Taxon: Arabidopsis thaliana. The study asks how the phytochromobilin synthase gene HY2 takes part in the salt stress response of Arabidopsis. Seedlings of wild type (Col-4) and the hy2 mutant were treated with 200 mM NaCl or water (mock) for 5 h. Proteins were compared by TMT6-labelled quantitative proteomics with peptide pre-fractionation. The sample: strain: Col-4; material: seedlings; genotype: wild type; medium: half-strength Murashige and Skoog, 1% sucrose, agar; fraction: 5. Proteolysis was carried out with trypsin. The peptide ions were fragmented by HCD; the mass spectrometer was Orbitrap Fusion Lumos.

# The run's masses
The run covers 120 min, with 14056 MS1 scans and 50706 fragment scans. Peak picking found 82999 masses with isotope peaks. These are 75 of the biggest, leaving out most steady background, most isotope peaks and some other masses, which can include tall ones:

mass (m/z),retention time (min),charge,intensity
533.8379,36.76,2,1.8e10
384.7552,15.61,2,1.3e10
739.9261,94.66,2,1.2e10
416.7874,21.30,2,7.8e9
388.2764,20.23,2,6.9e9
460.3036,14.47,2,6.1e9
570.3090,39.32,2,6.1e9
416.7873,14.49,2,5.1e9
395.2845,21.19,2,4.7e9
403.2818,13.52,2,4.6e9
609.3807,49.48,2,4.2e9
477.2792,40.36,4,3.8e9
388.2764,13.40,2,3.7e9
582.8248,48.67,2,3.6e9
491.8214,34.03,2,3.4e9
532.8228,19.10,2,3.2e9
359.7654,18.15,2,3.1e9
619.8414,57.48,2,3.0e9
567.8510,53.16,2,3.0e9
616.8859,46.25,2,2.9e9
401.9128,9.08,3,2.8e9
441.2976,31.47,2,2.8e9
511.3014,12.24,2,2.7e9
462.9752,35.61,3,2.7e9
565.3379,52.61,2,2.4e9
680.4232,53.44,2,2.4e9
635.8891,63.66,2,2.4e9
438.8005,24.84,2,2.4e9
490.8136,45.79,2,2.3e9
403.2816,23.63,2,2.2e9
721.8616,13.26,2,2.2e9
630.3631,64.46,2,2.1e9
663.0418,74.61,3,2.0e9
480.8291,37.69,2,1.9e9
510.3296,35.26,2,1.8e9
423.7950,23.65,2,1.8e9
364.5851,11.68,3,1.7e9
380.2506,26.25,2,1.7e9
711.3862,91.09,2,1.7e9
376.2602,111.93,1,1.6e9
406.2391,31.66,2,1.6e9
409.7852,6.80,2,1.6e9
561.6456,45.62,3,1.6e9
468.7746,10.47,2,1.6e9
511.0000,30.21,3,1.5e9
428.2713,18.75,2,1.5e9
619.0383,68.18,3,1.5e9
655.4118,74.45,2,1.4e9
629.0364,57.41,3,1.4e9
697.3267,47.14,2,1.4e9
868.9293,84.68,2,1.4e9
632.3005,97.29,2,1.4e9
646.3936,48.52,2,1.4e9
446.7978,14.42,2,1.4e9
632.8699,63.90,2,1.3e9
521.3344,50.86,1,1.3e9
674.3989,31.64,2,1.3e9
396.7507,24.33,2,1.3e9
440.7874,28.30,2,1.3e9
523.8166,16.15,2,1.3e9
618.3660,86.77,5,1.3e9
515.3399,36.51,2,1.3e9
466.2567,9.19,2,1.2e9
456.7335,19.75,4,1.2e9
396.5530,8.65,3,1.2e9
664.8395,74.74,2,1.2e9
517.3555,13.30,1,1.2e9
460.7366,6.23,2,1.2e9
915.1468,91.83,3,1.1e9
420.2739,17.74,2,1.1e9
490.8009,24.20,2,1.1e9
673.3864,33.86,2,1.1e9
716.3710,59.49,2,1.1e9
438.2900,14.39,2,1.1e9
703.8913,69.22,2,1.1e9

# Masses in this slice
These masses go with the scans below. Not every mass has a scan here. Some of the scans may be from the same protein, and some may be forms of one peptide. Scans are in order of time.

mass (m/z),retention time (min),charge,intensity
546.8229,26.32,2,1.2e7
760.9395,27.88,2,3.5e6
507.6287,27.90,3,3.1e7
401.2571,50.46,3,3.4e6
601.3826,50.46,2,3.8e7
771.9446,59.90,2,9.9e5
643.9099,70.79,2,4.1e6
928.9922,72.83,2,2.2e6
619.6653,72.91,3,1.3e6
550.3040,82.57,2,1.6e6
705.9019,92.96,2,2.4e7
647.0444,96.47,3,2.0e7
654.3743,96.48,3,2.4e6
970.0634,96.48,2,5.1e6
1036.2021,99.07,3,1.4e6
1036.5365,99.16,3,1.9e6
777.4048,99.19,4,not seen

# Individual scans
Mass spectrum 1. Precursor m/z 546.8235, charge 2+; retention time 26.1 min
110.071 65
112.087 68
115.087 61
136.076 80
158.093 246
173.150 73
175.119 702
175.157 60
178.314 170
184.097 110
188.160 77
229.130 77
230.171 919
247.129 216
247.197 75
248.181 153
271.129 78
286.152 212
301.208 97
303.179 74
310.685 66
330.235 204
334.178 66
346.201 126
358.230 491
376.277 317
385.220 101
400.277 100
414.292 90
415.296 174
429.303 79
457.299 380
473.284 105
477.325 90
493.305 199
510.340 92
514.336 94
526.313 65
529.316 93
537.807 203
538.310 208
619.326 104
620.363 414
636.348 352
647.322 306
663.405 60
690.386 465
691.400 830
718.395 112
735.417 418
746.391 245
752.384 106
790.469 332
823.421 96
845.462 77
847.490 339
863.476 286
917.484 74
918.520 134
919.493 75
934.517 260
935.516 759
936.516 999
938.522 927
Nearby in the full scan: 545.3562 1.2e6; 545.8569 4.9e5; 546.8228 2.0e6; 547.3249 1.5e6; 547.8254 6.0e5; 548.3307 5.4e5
Marked peaks: 112.087 -> R-NH3 immonium, 136.076 -> Y immonium, 158.093 -> y(1)-NH3, 175.119 -> y(1), 229.130 -> y(2)-NH3, 230.171 -> cleaved tag, 286.152 -> y(3)-NH3, 303.179 -> y(3), 330.235 -> a(1), 334.178 -> internal VYA, 358.230 -> b(1), 385.220 -> y(4)-NH3, 429.303 -> a(2), 457.299 -> b(2), 473.284 -> y(5), 538.310 -> prec-NH3(2+), 619.326 -> y(6)-NH3, 620.363 -> b(3), 636.348 -> y(6), 663.405 -> a(4), 691.400 -> b(4), 718.395 -> y(7)-NH3, 735.417 -> y(7), 790.469 -> b(5), 847.490 -> b(6), 918.520 -> b(7)
Leading candidate: (tmt)-QVYAVGAR
Confidence: almost certain, 99%

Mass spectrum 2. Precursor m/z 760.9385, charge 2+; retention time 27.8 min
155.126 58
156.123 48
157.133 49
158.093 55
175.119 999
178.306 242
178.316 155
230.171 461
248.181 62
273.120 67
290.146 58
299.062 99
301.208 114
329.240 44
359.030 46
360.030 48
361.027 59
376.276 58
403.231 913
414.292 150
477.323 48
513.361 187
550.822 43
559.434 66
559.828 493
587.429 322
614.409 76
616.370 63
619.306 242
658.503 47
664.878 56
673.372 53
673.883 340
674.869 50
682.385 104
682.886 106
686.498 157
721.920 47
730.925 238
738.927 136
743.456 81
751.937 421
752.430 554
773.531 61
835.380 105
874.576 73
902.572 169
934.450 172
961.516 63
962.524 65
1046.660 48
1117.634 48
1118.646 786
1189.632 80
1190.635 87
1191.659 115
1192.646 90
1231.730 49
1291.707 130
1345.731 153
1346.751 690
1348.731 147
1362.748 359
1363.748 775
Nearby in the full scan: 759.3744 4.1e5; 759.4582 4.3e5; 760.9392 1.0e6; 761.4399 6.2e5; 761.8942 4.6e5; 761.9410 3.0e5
Marked peaks: 158.093 -> y(1)-NH3, 175.119 -> y(1), 230.171 -> cleaved tag, 273.120 -> y(2)-NH3, 290.146 -> y(2), 403.231 -> y(3), 550.822 -> b(6)-H2O(2+), 559.434 -> a(1), 559.828 -> b(6)(2+), 587.429 -> b(1), 616.370 -> b(7)(2+), 619.306 -> y(5), 658.503 -> a(2), 664.878 -> b(8)-H2O(2+), 673.883 -> b(8)(2+), 686.498 -> b(2), 751.937 -> prec-H2O(2+), 752.430 -> prec-NH3(2+), 773.531 -> b(3), 835.380 -> y(7), 874.576 -> a(4), 902.572 -> b(4), 934.450 -> y(8), 1118.646 -> b(6), 1231.730 -> b(7), 1346.751 -> b(8)
Leading candidate: (tmt)-K(tmt)VSETDIDR
Confidence: almost certain, 99%

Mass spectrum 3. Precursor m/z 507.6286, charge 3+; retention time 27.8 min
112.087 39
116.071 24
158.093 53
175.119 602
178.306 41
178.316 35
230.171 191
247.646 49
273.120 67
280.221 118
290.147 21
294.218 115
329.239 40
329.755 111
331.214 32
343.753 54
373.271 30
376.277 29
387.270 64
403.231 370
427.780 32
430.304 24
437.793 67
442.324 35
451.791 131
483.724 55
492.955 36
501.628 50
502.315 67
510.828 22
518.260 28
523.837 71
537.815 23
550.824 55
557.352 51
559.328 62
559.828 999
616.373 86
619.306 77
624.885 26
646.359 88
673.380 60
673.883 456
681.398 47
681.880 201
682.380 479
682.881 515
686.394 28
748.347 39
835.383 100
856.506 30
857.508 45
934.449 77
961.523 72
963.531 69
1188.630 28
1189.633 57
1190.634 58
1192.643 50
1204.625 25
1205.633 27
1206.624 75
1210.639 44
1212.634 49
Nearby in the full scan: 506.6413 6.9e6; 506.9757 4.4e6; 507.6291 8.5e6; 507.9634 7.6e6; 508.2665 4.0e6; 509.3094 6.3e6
The same neutral mass as scan 2, at another charge and at about the same time. Recurring here: scan 2's b(7)(2+), b(8)(2+), y(1), y(2), y(3), y(5), y(7) and y(8).
Marked peaks: 112.087 -> R-NH3 immonium, 158.093 -> y(1)-NH3, 175.119 -> y(1), 230.171 -> cleaved tag, 273.120 -> y(2)-NH3, 290.147 -> y(2), 294.218 -> b(1)(2+), 343.753 -> b(2)(2+), 387.270 -> b(3)(2+), 403.231 -> y(3), 451.791 -> b(4)(2+), 501.628 -> prec-H2O(3+), 502.315 -> b(5)(2+), 518.260 -> y(4), 550.824 -> b(6)-H2O(2+), 559.828 -> b(6)(2+), 616.373 -> b(7)(2+), 619.306 -> y(5), 673.883 -> b(8)(2+), 748.347 -> y(6), 835.383 -> y(7), 934.449 -> y(8)
Leading candidate: (tmt)-K(tmt)VSETDIDR
Confidence: almost certain, 99%

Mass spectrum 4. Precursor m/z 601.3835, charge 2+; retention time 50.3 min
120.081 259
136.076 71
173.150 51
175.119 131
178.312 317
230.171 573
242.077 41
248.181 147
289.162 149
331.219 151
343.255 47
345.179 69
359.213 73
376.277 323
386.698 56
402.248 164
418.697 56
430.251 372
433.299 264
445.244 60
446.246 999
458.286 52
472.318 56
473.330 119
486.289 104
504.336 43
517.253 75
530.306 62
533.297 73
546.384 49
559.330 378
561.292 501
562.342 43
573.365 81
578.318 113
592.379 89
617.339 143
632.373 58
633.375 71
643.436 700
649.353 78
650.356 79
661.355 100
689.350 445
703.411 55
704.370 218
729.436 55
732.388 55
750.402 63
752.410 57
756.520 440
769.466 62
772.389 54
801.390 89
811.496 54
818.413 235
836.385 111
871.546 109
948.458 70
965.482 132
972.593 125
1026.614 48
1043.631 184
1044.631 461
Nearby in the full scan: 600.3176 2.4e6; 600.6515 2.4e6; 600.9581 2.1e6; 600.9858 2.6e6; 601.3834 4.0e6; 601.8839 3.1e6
Marked peaks: 230.171 -> cleaved tag, 331.219 -> b(1), 376.277 -> y(1), 433.299 -> y(2), 446.246 -> b(2), 546.384 -> y(3), 559.330 -> b(3), 592.379 -> prec-H2O(2+), 643.436 -> y(4), 756.520 -> y(5), 769.466 -> b(5), 871.546 -> y(6)
Leading candidate: (tmt)-TDLPIGK(tmt)
Confidence: almost certain, 99%
Likely co-fragmented peptide: (tmt)-AGGAYTMNTASAVTVR [z=3] - 175.119 -> y(1), 486.289 -> b(4), 632.373 -> y(6), 649.353 -> b(5), 703.411 -> y(7), 750.402 -> b(6)

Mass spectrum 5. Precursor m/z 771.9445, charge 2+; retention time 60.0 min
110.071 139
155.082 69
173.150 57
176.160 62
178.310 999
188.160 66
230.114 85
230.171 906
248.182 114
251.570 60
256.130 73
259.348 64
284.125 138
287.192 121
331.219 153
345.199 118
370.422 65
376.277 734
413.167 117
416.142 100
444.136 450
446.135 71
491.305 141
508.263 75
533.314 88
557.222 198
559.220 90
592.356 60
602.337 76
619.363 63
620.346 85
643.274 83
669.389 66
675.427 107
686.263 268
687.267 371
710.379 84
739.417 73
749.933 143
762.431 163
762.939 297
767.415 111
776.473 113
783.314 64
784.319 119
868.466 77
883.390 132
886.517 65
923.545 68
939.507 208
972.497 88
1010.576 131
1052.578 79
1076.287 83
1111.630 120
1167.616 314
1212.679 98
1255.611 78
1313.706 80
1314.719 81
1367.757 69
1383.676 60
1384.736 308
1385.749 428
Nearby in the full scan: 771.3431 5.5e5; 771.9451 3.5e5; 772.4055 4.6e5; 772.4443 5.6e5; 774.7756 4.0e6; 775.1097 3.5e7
Marked peaks: 230.171 -> cleaved tag, 331.219 -> b(1), 376.277 -> y(1), 491.305 -> y(2), 533.314 -> b(3), 592.356 -> a(4), 602.337 -> b(4)-H2O, 620.346 -> b(4), 675.427 -> y(4), 739.417 -> a(5), 762.939 -> prec-H2O(2+), 767.415 -> b(5), 776.473 -> y(5), 868.466 -> b(6), 923.545 -> y(6), 939.507 -> b(7), 1010.576 -> y(7), 1052.578 -> b(8), 1111.630 -> y(8), 1167.616 -> b(9), 1212.679 -> y(9)
Leading candidate: (tmt)-TTTSFTALDK(tmt)
Confidence: almost certain, 99%

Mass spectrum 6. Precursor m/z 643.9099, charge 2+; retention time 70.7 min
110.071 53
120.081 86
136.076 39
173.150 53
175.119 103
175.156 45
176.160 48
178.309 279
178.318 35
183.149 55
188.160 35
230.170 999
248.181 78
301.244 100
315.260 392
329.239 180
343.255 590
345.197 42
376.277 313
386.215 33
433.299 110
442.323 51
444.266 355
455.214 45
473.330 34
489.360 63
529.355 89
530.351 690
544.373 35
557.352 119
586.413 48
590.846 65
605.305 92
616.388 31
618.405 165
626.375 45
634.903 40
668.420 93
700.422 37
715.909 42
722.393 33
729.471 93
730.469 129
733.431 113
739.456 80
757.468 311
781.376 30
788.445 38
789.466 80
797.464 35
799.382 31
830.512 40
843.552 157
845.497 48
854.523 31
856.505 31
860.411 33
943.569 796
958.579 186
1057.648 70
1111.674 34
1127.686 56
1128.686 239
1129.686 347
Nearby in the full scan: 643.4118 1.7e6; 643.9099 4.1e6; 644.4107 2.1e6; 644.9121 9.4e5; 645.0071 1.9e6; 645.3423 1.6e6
Marked peaks: 230.170 -> cleaved tag, 301.244 -> a(1), 329.239 -> b(1), 376.277 -> y(1), 433.299 -> y(2), 444.266 -> b(2), 529.355 -> a(3), 530.351 -> y(3), 557.352 -> b(3), 626.375 -> b(4)-H2O, 634.903 -> prec-H2O(2+), 729.471 -> a(5), 730.469 -> y(5), 739.456 -> b(5)-H2O, 757.468 -> b(5), 843.552 -> y(6), 854.523 -> b(6), 958.579 -> y(7)
Leading candidate: (tmt)-VDLSLPGK(tmt)
Confidence: highly likely, 85%

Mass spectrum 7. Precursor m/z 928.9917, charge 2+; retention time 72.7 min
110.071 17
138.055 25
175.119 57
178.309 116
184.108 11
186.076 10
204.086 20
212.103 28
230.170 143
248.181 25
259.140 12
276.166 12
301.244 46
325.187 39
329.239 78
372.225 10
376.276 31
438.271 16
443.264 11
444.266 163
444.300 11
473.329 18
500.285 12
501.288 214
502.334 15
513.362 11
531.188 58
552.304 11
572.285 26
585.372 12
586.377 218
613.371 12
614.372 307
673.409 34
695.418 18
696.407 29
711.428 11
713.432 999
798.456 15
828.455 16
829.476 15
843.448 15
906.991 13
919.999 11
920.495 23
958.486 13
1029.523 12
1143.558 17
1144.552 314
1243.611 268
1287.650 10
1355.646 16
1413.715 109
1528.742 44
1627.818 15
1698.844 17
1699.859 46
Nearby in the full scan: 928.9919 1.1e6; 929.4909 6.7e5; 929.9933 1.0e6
Marked peaks: 175.119 -> y(1), 184.108 -> internal PN-CO, 212.103 -> internal PN, 230.170 -> cleaved tag, 259.140 -> y(2)-NH3, 276.166 -> y(2), 301.244 -> a(1), 325.187 -> internal PNL, 329.239 -> b(1), 372.225 -> y(3)-NH3, 438.271 -> internal PNLL, 444.266 -> b(2), 501.288 -> b(3), 502.334 -> y(4), 531.188 -> internal PSC(cam)AD, 586.377 -> a(4), 614.372 -> b(4), 695.418 -> y(6)-H2O, 696.407 -> y(6)-NH3, 711.428 -> b(5), 713.432 -> y(6), 798.456 -> b(6), 828.455 -> y(7), 958.486 -> b(7), 1029.523 -> b(8), 1144.552 -> b(9), 1243.611 -> y(11), 1355.646 -> b(11), 1413.715 -> y(13), 1528.742 -> y(14)
Leading candidate: (tmt)-VN(deam)GIPSC(cam)ADPNLLTR
Confidence: almost certain, 99%

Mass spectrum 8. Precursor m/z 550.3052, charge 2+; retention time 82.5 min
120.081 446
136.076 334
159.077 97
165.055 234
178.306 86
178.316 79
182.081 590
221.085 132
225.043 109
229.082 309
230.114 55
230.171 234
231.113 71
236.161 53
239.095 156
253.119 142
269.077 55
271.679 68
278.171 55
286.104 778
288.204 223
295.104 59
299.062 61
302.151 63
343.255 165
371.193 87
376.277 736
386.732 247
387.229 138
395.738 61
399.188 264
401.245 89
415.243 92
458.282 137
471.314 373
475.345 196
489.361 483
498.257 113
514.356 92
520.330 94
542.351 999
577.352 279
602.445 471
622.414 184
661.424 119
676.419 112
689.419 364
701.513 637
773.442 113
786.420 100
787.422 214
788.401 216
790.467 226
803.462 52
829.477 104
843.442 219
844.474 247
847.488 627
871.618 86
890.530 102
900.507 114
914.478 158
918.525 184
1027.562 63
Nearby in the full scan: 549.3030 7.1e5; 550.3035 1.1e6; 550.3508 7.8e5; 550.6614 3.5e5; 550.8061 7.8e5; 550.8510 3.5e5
Marked peaks: 120.081 -> F immonium, 136.076 -> Y immonium, 182.081 -> y(1), 230.114 -> internal TGA, 230.171 -> cleaved tag, 253.119 -> y(2), 343.255 -> b(1), 471.314 -> b(2), 514.356 -> a(3), 542.351 -> b(3), 661.424 -> a(4), 689.419 -> b(4), 773.442 -> b(5)-NH3, 790.467 -> b(5), 829.477 -> b(6)-H2O, 847.488 -> b(6), 890.530 -> a(7), 900.507 -> b(7)-H2O, 918.525 -> b(7)
Leading candidate: (tmt)-LQAFTGAY
Confidence: almost certain, 99%

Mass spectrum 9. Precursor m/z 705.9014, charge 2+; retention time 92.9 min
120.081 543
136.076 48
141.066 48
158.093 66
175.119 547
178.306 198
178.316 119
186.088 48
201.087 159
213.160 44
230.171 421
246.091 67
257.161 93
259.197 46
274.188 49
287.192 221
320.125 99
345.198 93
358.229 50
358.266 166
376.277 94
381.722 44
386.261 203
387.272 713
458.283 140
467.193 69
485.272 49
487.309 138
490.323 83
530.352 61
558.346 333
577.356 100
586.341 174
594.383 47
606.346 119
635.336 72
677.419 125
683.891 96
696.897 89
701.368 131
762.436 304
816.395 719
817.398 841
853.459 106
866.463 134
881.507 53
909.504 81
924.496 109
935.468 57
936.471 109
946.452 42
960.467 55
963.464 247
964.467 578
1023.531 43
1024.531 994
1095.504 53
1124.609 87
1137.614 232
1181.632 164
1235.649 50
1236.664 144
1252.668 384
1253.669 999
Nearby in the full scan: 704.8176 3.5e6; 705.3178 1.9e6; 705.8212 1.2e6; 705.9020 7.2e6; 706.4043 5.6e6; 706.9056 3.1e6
Marked peaks: 120.081 -> F immonium, 158.093 -> y(1)-NH3, 175.119 -> y(1), 213.160 -> internal LV, 230.171 -> cleaved tag, 257.161 -> y(2)-NH3, 259.197 -> a(1), 274.188 -> y(2), 287.192 -> b(1), 320.125 -> internal GFD, 358.266 -> a(2), 386.261 -> b(2), 387.272 -> y(3), 467.193 -> internal FGFD, 485.272 -> y(4)-NH3, 487.309 -> b(3), 530.352 -> a(4), 558.346 -> b(4), 696.897 -> prec-H2O(2+), 762.436 -> b(6), 853.459 -> y(7), 881.507 -> a(7), 909.504 -> b(7), 924.496 -> y(8), 1024.531 -> b(8), 1124.609 -> y(10), 1137.614 -> b(9)
Leading candidate: (tmt)-GVTAFGFDLVR
Confidence: almost certain, 99%

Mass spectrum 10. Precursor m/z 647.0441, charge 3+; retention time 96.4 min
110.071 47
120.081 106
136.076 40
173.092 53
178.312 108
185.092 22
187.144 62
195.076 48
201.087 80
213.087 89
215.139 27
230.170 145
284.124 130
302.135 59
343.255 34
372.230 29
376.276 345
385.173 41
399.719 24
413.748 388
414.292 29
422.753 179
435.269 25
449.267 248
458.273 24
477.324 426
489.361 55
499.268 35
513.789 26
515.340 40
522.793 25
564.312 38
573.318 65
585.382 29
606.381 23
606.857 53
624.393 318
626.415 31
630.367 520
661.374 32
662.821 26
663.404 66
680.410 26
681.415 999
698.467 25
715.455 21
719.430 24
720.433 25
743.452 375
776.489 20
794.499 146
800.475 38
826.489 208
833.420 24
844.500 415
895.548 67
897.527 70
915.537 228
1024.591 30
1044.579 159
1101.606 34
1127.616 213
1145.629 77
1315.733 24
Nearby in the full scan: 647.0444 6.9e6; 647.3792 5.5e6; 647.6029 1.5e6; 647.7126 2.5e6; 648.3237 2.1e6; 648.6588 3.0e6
Marked peaks: 120.081 -> F immonium, 173.092 -> internal AT, 187.144 -> internal IT-CO, 201.087 -> internal AE, 215.139 -> internal IT, 230.170 -> cleaved tag, 284.124 -> internal TAE-H2O, 302.135 -> internal TAE, 343.255 -> b(1), 376.276 -> y(1), 414.292 -> b(2), 477.324 -> y(2), 515.340 -> b(3), 606.381 -> y(3)-H2O, 624.393 -> y(3), 630.367 -> b(4), 663.404 -> y(4)-H2O, 681.415 -> y(4), 715.455 -> a(5), 743.452 -> b(5), 776.489 -> y(5)-H2O, 794.499 -> y(5), 826.489 -> b(6)-H2O, 844.500 -> b(6), 895.548 -> y(6), 897.527 -> b(7)-H2O, 915.537 -> b(7), 1024.591 -> y(7), 1044.579 -> b(8), 1127.616 -> b(9)-H2O, 1145.629 -> b(9), 1315.733 -> b(11)
Leading candidate: (tmt)-LATDITAETLGFTK(tmt)
Confidence: almost certain, 99%

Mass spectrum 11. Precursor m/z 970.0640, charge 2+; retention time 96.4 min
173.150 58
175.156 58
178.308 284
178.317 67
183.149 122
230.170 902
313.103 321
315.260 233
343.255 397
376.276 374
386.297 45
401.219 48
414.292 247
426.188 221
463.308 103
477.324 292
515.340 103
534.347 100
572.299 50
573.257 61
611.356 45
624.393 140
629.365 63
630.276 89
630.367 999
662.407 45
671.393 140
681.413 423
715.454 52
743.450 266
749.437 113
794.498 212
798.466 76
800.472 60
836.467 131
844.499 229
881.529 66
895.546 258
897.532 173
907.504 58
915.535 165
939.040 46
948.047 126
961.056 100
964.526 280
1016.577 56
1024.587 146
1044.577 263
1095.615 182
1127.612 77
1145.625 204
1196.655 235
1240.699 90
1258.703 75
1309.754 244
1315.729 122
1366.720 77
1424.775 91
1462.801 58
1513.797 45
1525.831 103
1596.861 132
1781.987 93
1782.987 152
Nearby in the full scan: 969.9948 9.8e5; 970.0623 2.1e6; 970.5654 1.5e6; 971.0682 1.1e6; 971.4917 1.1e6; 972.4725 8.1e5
Same neutral mass as scan 10, at another charge and at about the same time. The peaks in common include that scan's b(11), y(1), y(2), y(3), y(4), y(5), y(6) and y(7).
Marked peaks: 230.170 -> cleaved tag, 315.260 -> a(1), 343.255 -> b(1), 376.276 -> y(1), 386.297 -> a(2), 414.292 -> b(2), 477.324 -> y(2), 515.340 -> b(3), 624.393 -> y(3), 630.367 -> b(4), 681.413 -> y(4), 715.454 -> a(5), 743.450 -> b(5), 794.498 -> y(5), 844.499 -> b(6), 895.546 -> y(6), 897.532 -> b(7)-H2O, 915.535 -> b(7), 961.056 -> prec-H2O(2+), 1016.577 -> a(8), 1024.587 -> y(7), 1044.577 -> b(8), 1095.615 -> y(8), 1127.612 -> b(9)-H2O, 1145.625 -> b(9), 1240.699 -> b(10)-H2O, 1258.703 -> b(10), 1309.754 -> y(10), 1315.729 -> b(11), 1424.775 -> y(11), 1462.801 -> b(12), 1525.831 -> y(12), 1596.861 -> y(13)
Leading candidate: (tmt)-LATDITAETLGFTK(tmt)
Confidence: almost certain, 99%

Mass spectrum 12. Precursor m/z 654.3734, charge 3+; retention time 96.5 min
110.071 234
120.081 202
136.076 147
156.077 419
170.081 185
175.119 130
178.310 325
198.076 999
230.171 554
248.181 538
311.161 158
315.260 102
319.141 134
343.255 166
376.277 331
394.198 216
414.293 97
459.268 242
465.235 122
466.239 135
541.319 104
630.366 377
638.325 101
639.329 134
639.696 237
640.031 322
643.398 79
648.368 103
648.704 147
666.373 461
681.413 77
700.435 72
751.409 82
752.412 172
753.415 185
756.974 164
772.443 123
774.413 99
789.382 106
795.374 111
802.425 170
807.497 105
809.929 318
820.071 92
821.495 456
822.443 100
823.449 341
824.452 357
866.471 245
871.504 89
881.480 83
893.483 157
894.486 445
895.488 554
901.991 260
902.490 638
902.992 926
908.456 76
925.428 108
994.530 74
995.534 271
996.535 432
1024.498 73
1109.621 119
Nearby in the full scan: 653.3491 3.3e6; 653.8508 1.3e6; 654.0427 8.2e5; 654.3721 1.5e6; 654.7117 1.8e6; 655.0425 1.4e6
Marked peaks: no ion series assigned
Leading candidate: not identified

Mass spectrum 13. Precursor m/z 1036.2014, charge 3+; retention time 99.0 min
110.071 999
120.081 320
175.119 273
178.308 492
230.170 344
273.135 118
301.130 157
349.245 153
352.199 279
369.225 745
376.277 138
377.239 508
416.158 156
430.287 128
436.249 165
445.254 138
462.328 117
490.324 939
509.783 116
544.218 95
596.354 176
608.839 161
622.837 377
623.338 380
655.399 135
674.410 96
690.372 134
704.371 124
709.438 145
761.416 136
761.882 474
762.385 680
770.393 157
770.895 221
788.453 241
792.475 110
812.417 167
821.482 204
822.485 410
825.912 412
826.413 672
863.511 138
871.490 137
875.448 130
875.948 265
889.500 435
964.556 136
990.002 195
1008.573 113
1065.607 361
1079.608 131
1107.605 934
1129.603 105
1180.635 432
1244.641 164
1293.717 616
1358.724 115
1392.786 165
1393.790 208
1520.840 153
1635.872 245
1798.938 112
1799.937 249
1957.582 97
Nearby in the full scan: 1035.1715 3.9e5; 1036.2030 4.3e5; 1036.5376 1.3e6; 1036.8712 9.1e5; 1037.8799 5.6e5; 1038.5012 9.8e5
Marked peaks: 110.071 -> H immonium, 120.081 -> F immonium, 175.119 -> y(1), 230.170 -> cleaved tag, 273.135 -> internal HY-CO, 301.130 -> internal HY, 349.245 -> a(1), 352.199 -> y(3)-NH3, 369.225 -> y(3), 377.239 -> b(1), 416.158 -> internal HYD, 462.328 -> a(2), 490.324 -> b(2), 544.218 -> internal HYDQ, 596.354 -> y(6), 622.837 -> b(9)(2+), 623.338 -> b(9)(2+) 13C, 674.410 -> b(4), 704.371 -> b(10)(2+), 709.438 -> y(7), 761.882 -> b(11)(2+), 762.385 -> b(11)(2+) 13C, 788.453 -> b(5), 792.475 -> y(8)-CH4SO, 825.912 -> b(12)(2+), 826.413 -> b(12)(2+) 13C, 863.511 -> y(9)-CH4SO, 871.490 -> b(6)-H2O, 875.448 -> b(13)(2+), 875.948 -> b(13)(2+) 13C, 889.500 -> b(6), 964.556 -> y(10)-CH4SO, 1065.607 -> y(11)-CH4SO, 1079.608 -> a(8), 1107.605 -> b(8), 1129.603 -> y(11), 1180.635 -> y(12)-CH4SO, 1293.717 -> y(13)-CH4SO, 1392.786 -> y(14)-CH4SO, 1393.790 -> y(14)-CH4SO 13C, 1520.840 -> y(15)-CH4SO, 1635.872 -> y(16)-CH4SO, 1798.938 -> y(17)-CH4SO
Leading candidate: (tmt)-FIPSNTFAHYDQVLDTTAM(ox)LGAVPPR
Confidence: almost certain, 99%

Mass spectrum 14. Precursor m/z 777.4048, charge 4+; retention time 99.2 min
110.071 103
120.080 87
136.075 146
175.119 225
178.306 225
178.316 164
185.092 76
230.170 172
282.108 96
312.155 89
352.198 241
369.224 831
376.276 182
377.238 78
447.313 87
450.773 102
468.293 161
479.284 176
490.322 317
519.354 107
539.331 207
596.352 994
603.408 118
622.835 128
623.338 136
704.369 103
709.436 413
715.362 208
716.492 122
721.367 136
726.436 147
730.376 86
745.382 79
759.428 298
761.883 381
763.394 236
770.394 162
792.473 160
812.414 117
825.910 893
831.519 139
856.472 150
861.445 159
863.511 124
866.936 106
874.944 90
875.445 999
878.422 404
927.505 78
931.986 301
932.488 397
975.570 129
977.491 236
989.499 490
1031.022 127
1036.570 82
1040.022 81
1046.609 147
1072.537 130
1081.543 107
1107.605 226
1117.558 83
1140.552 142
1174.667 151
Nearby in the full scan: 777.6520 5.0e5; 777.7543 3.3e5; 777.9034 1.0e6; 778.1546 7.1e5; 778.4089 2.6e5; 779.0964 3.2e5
Same neutral mass as scan 13, at another charge and at about the same time. Shared peaks include that scan's b(10)(2+), b(11)(2+), b(12)(2+), b(13)(2+), y(1), y(3), y(6) and y(7).
Marked peaks: 110.071 -> H immonium, 120.080 -> F immonium, 136.075 -> Y immonium, 175.119 -> y(1), 185.092 -> internal PS, 230.170 -> cleaved tag, 352.198 -> y(3)-NH3, 369.224 -> y(3), 377.238 -> b(1), 468.293 -> y(4), 490.322 -> b(2), 539.331 -> y(5), 596.352 -> y(6), 622.835 -> b(9)(2+), 623.338 -> b(9)(2+) 13C, 704.369 -> b(10)(2+), 709.436 -> y(7), 761.883 -> b(11)(2+), 792.473 -> y(8)-CH4SO, 825.910 -> b(12)(2+), 856.472 -> y(8), 863.511 -> y(9)-CH4SO, 866.936 -> b(13)-NH3(2+), 875.445 -> b(13)(2+), 927.505 -> y(9), 931.986 -> b(14)(2+), 932.488 -> b(14)(2+) 13C, 989.499 -> b(15)(2+), 1031.022 -> b(16)-H2O(2+), 1036.570 -> b(7), 1040.022 -> b(16)(2+), 1081.543 -> b(17)-H2O(2+), 1107.605 -> b(8), 1117.558 -> b(18)-NH3(2+)
Leading candidate: (tmt)-FIPSNTFAHYDQVLDTTAM(ox)LGAVPPR
Confidence: almost certain, 99%

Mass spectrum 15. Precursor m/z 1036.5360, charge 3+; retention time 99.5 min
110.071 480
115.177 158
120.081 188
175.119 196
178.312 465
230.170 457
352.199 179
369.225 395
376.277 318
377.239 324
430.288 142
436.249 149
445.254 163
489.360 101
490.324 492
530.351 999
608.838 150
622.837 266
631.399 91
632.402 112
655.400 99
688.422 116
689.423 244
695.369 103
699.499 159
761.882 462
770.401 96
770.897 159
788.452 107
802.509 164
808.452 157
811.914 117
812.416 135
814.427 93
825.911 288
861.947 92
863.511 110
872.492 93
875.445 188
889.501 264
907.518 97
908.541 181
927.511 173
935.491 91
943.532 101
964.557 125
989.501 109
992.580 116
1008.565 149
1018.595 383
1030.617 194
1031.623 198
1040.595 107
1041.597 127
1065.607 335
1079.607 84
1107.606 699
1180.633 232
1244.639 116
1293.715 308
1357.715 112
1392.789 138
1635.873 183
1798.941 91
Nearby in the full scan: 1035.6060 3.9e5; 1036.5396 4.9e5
Marked peaks: 110.071 -> H immonium, 120.081 -> F immonium, 175.119 -> y(1), 230.170 -> cleaved tag, 352.199 -> y(3)-NH3, 369.225 -> y(3), 377.239 -> b(1), 490.324 -> b(2), 622.837 -> b(9)(2+), 695.369 -> b(10)-H2O(2+), 761.882 -> b(11)(2+), 788.452 -> b(5), 825.911 -> b(12)(2+), 863.511 -> y(9)-CH4SO, 875.445 -> b(13)(2+), 889.501 -> b(6), 927.511 -> y(9), 964.557 -> y(10)-CH4SO, 989.501 -> b(15)(2+), 1065.607 -> y(11)-CH4SO, 1079.607 -> a(8), 1107.606 -> b(8), 1180.633 -> y(12)-CH4SO, 1293.715 -> y(13)-CH4SO, 1357.715 -> y(13), 1392.789 -> y(14)-CH4SO, 1635.873 -> y(16)-CH4SO, 1798.941 -> y(17)-CH4SO
Leading candidate: (tmt)-FIPSNTFAHYDQVLDTTAM(ox)LGAVPPR with an M+1 precursor
Confidence: almost certain, 99%

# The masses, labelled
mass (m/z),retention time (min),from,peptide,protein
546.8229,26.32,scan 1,(tmt)-QVYAVGAR,APG
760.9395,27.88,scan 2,(tmt)-K(tmt)VSETDIDR,BXL7
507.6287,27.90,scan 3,(tmt)-K(tmt)VSETDIDR,BXL7
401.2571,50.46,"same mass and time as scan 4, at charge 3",(tmt)-TDLPIGK(tmt),BXL7
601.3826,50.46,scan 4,(tmt)-TDLPIGK(tmt),BXL7
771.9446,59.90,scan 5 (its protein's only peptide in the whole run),(tmt)-TTTSFTALDK(tmt),NHX5 (rests on one peptide)
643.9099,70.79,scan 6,(tmt)-VDLSLPGK(tmt),BXL7
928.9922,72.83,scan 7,(tmt)-VN(deam)GIPSC(cam)ADPNLLTR,BXL7
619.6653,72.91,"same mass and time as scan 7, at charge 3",(tmt)-VN(deam)GIPSC(cam)ADPNLLTR,BXL7
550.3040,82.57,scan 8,(tmt)-LQAFTGAY,MS1
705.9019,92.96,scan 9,(tmt)-GVTAFGFDLVR,MS1 (or a close relative)
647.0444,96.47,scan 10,(tmt)-LATDITAETLGFTK(tmt),APG
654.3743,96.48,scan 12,no label,-
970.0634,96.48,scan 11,(tmt)-LATDITAETLGFTK(tmt),APG
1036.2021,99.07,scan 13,(tmt)-FIPSNTFAHYDQVLDTTAM(ox)LGAVPPR,MS1
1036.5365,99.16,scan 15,(tmt)-FIPSNTFAHYDQVLDTTAM(ox)LGAVPPR with an M+1 precursor,MS1
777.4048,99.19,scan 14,(tmt)-FIPSNTFAHYDQVLDTTAM(ox)LGAVPPR,MS1

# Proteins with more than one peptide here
- Scans 1, 10 and 11: 2 peptides of GDSL esterase/lipase APG (APG, Q9LU14). These scans cover residues 76-89 and 204-211 of its 353 residues.
- Scans 2, 3, 4, 6 and 7: 4 peptides of Probable beta-D-xylosidase 7 (BXL7, Q9SGZ5). These scans cover residues 41-47, 263-277, 341-349 and 503-510 of its 767 residues.
- Scans 8, 9, 13, 14 and 15: 3 peptides of 5-methyltetrahydropteroyltriglutamate--homocysteine methyltransferase 1 (MS1, O50008). These scans cover residues 56-81, 219-226 and 260-270 of its 765 residues. 1 of the peptides could also come from a close relative.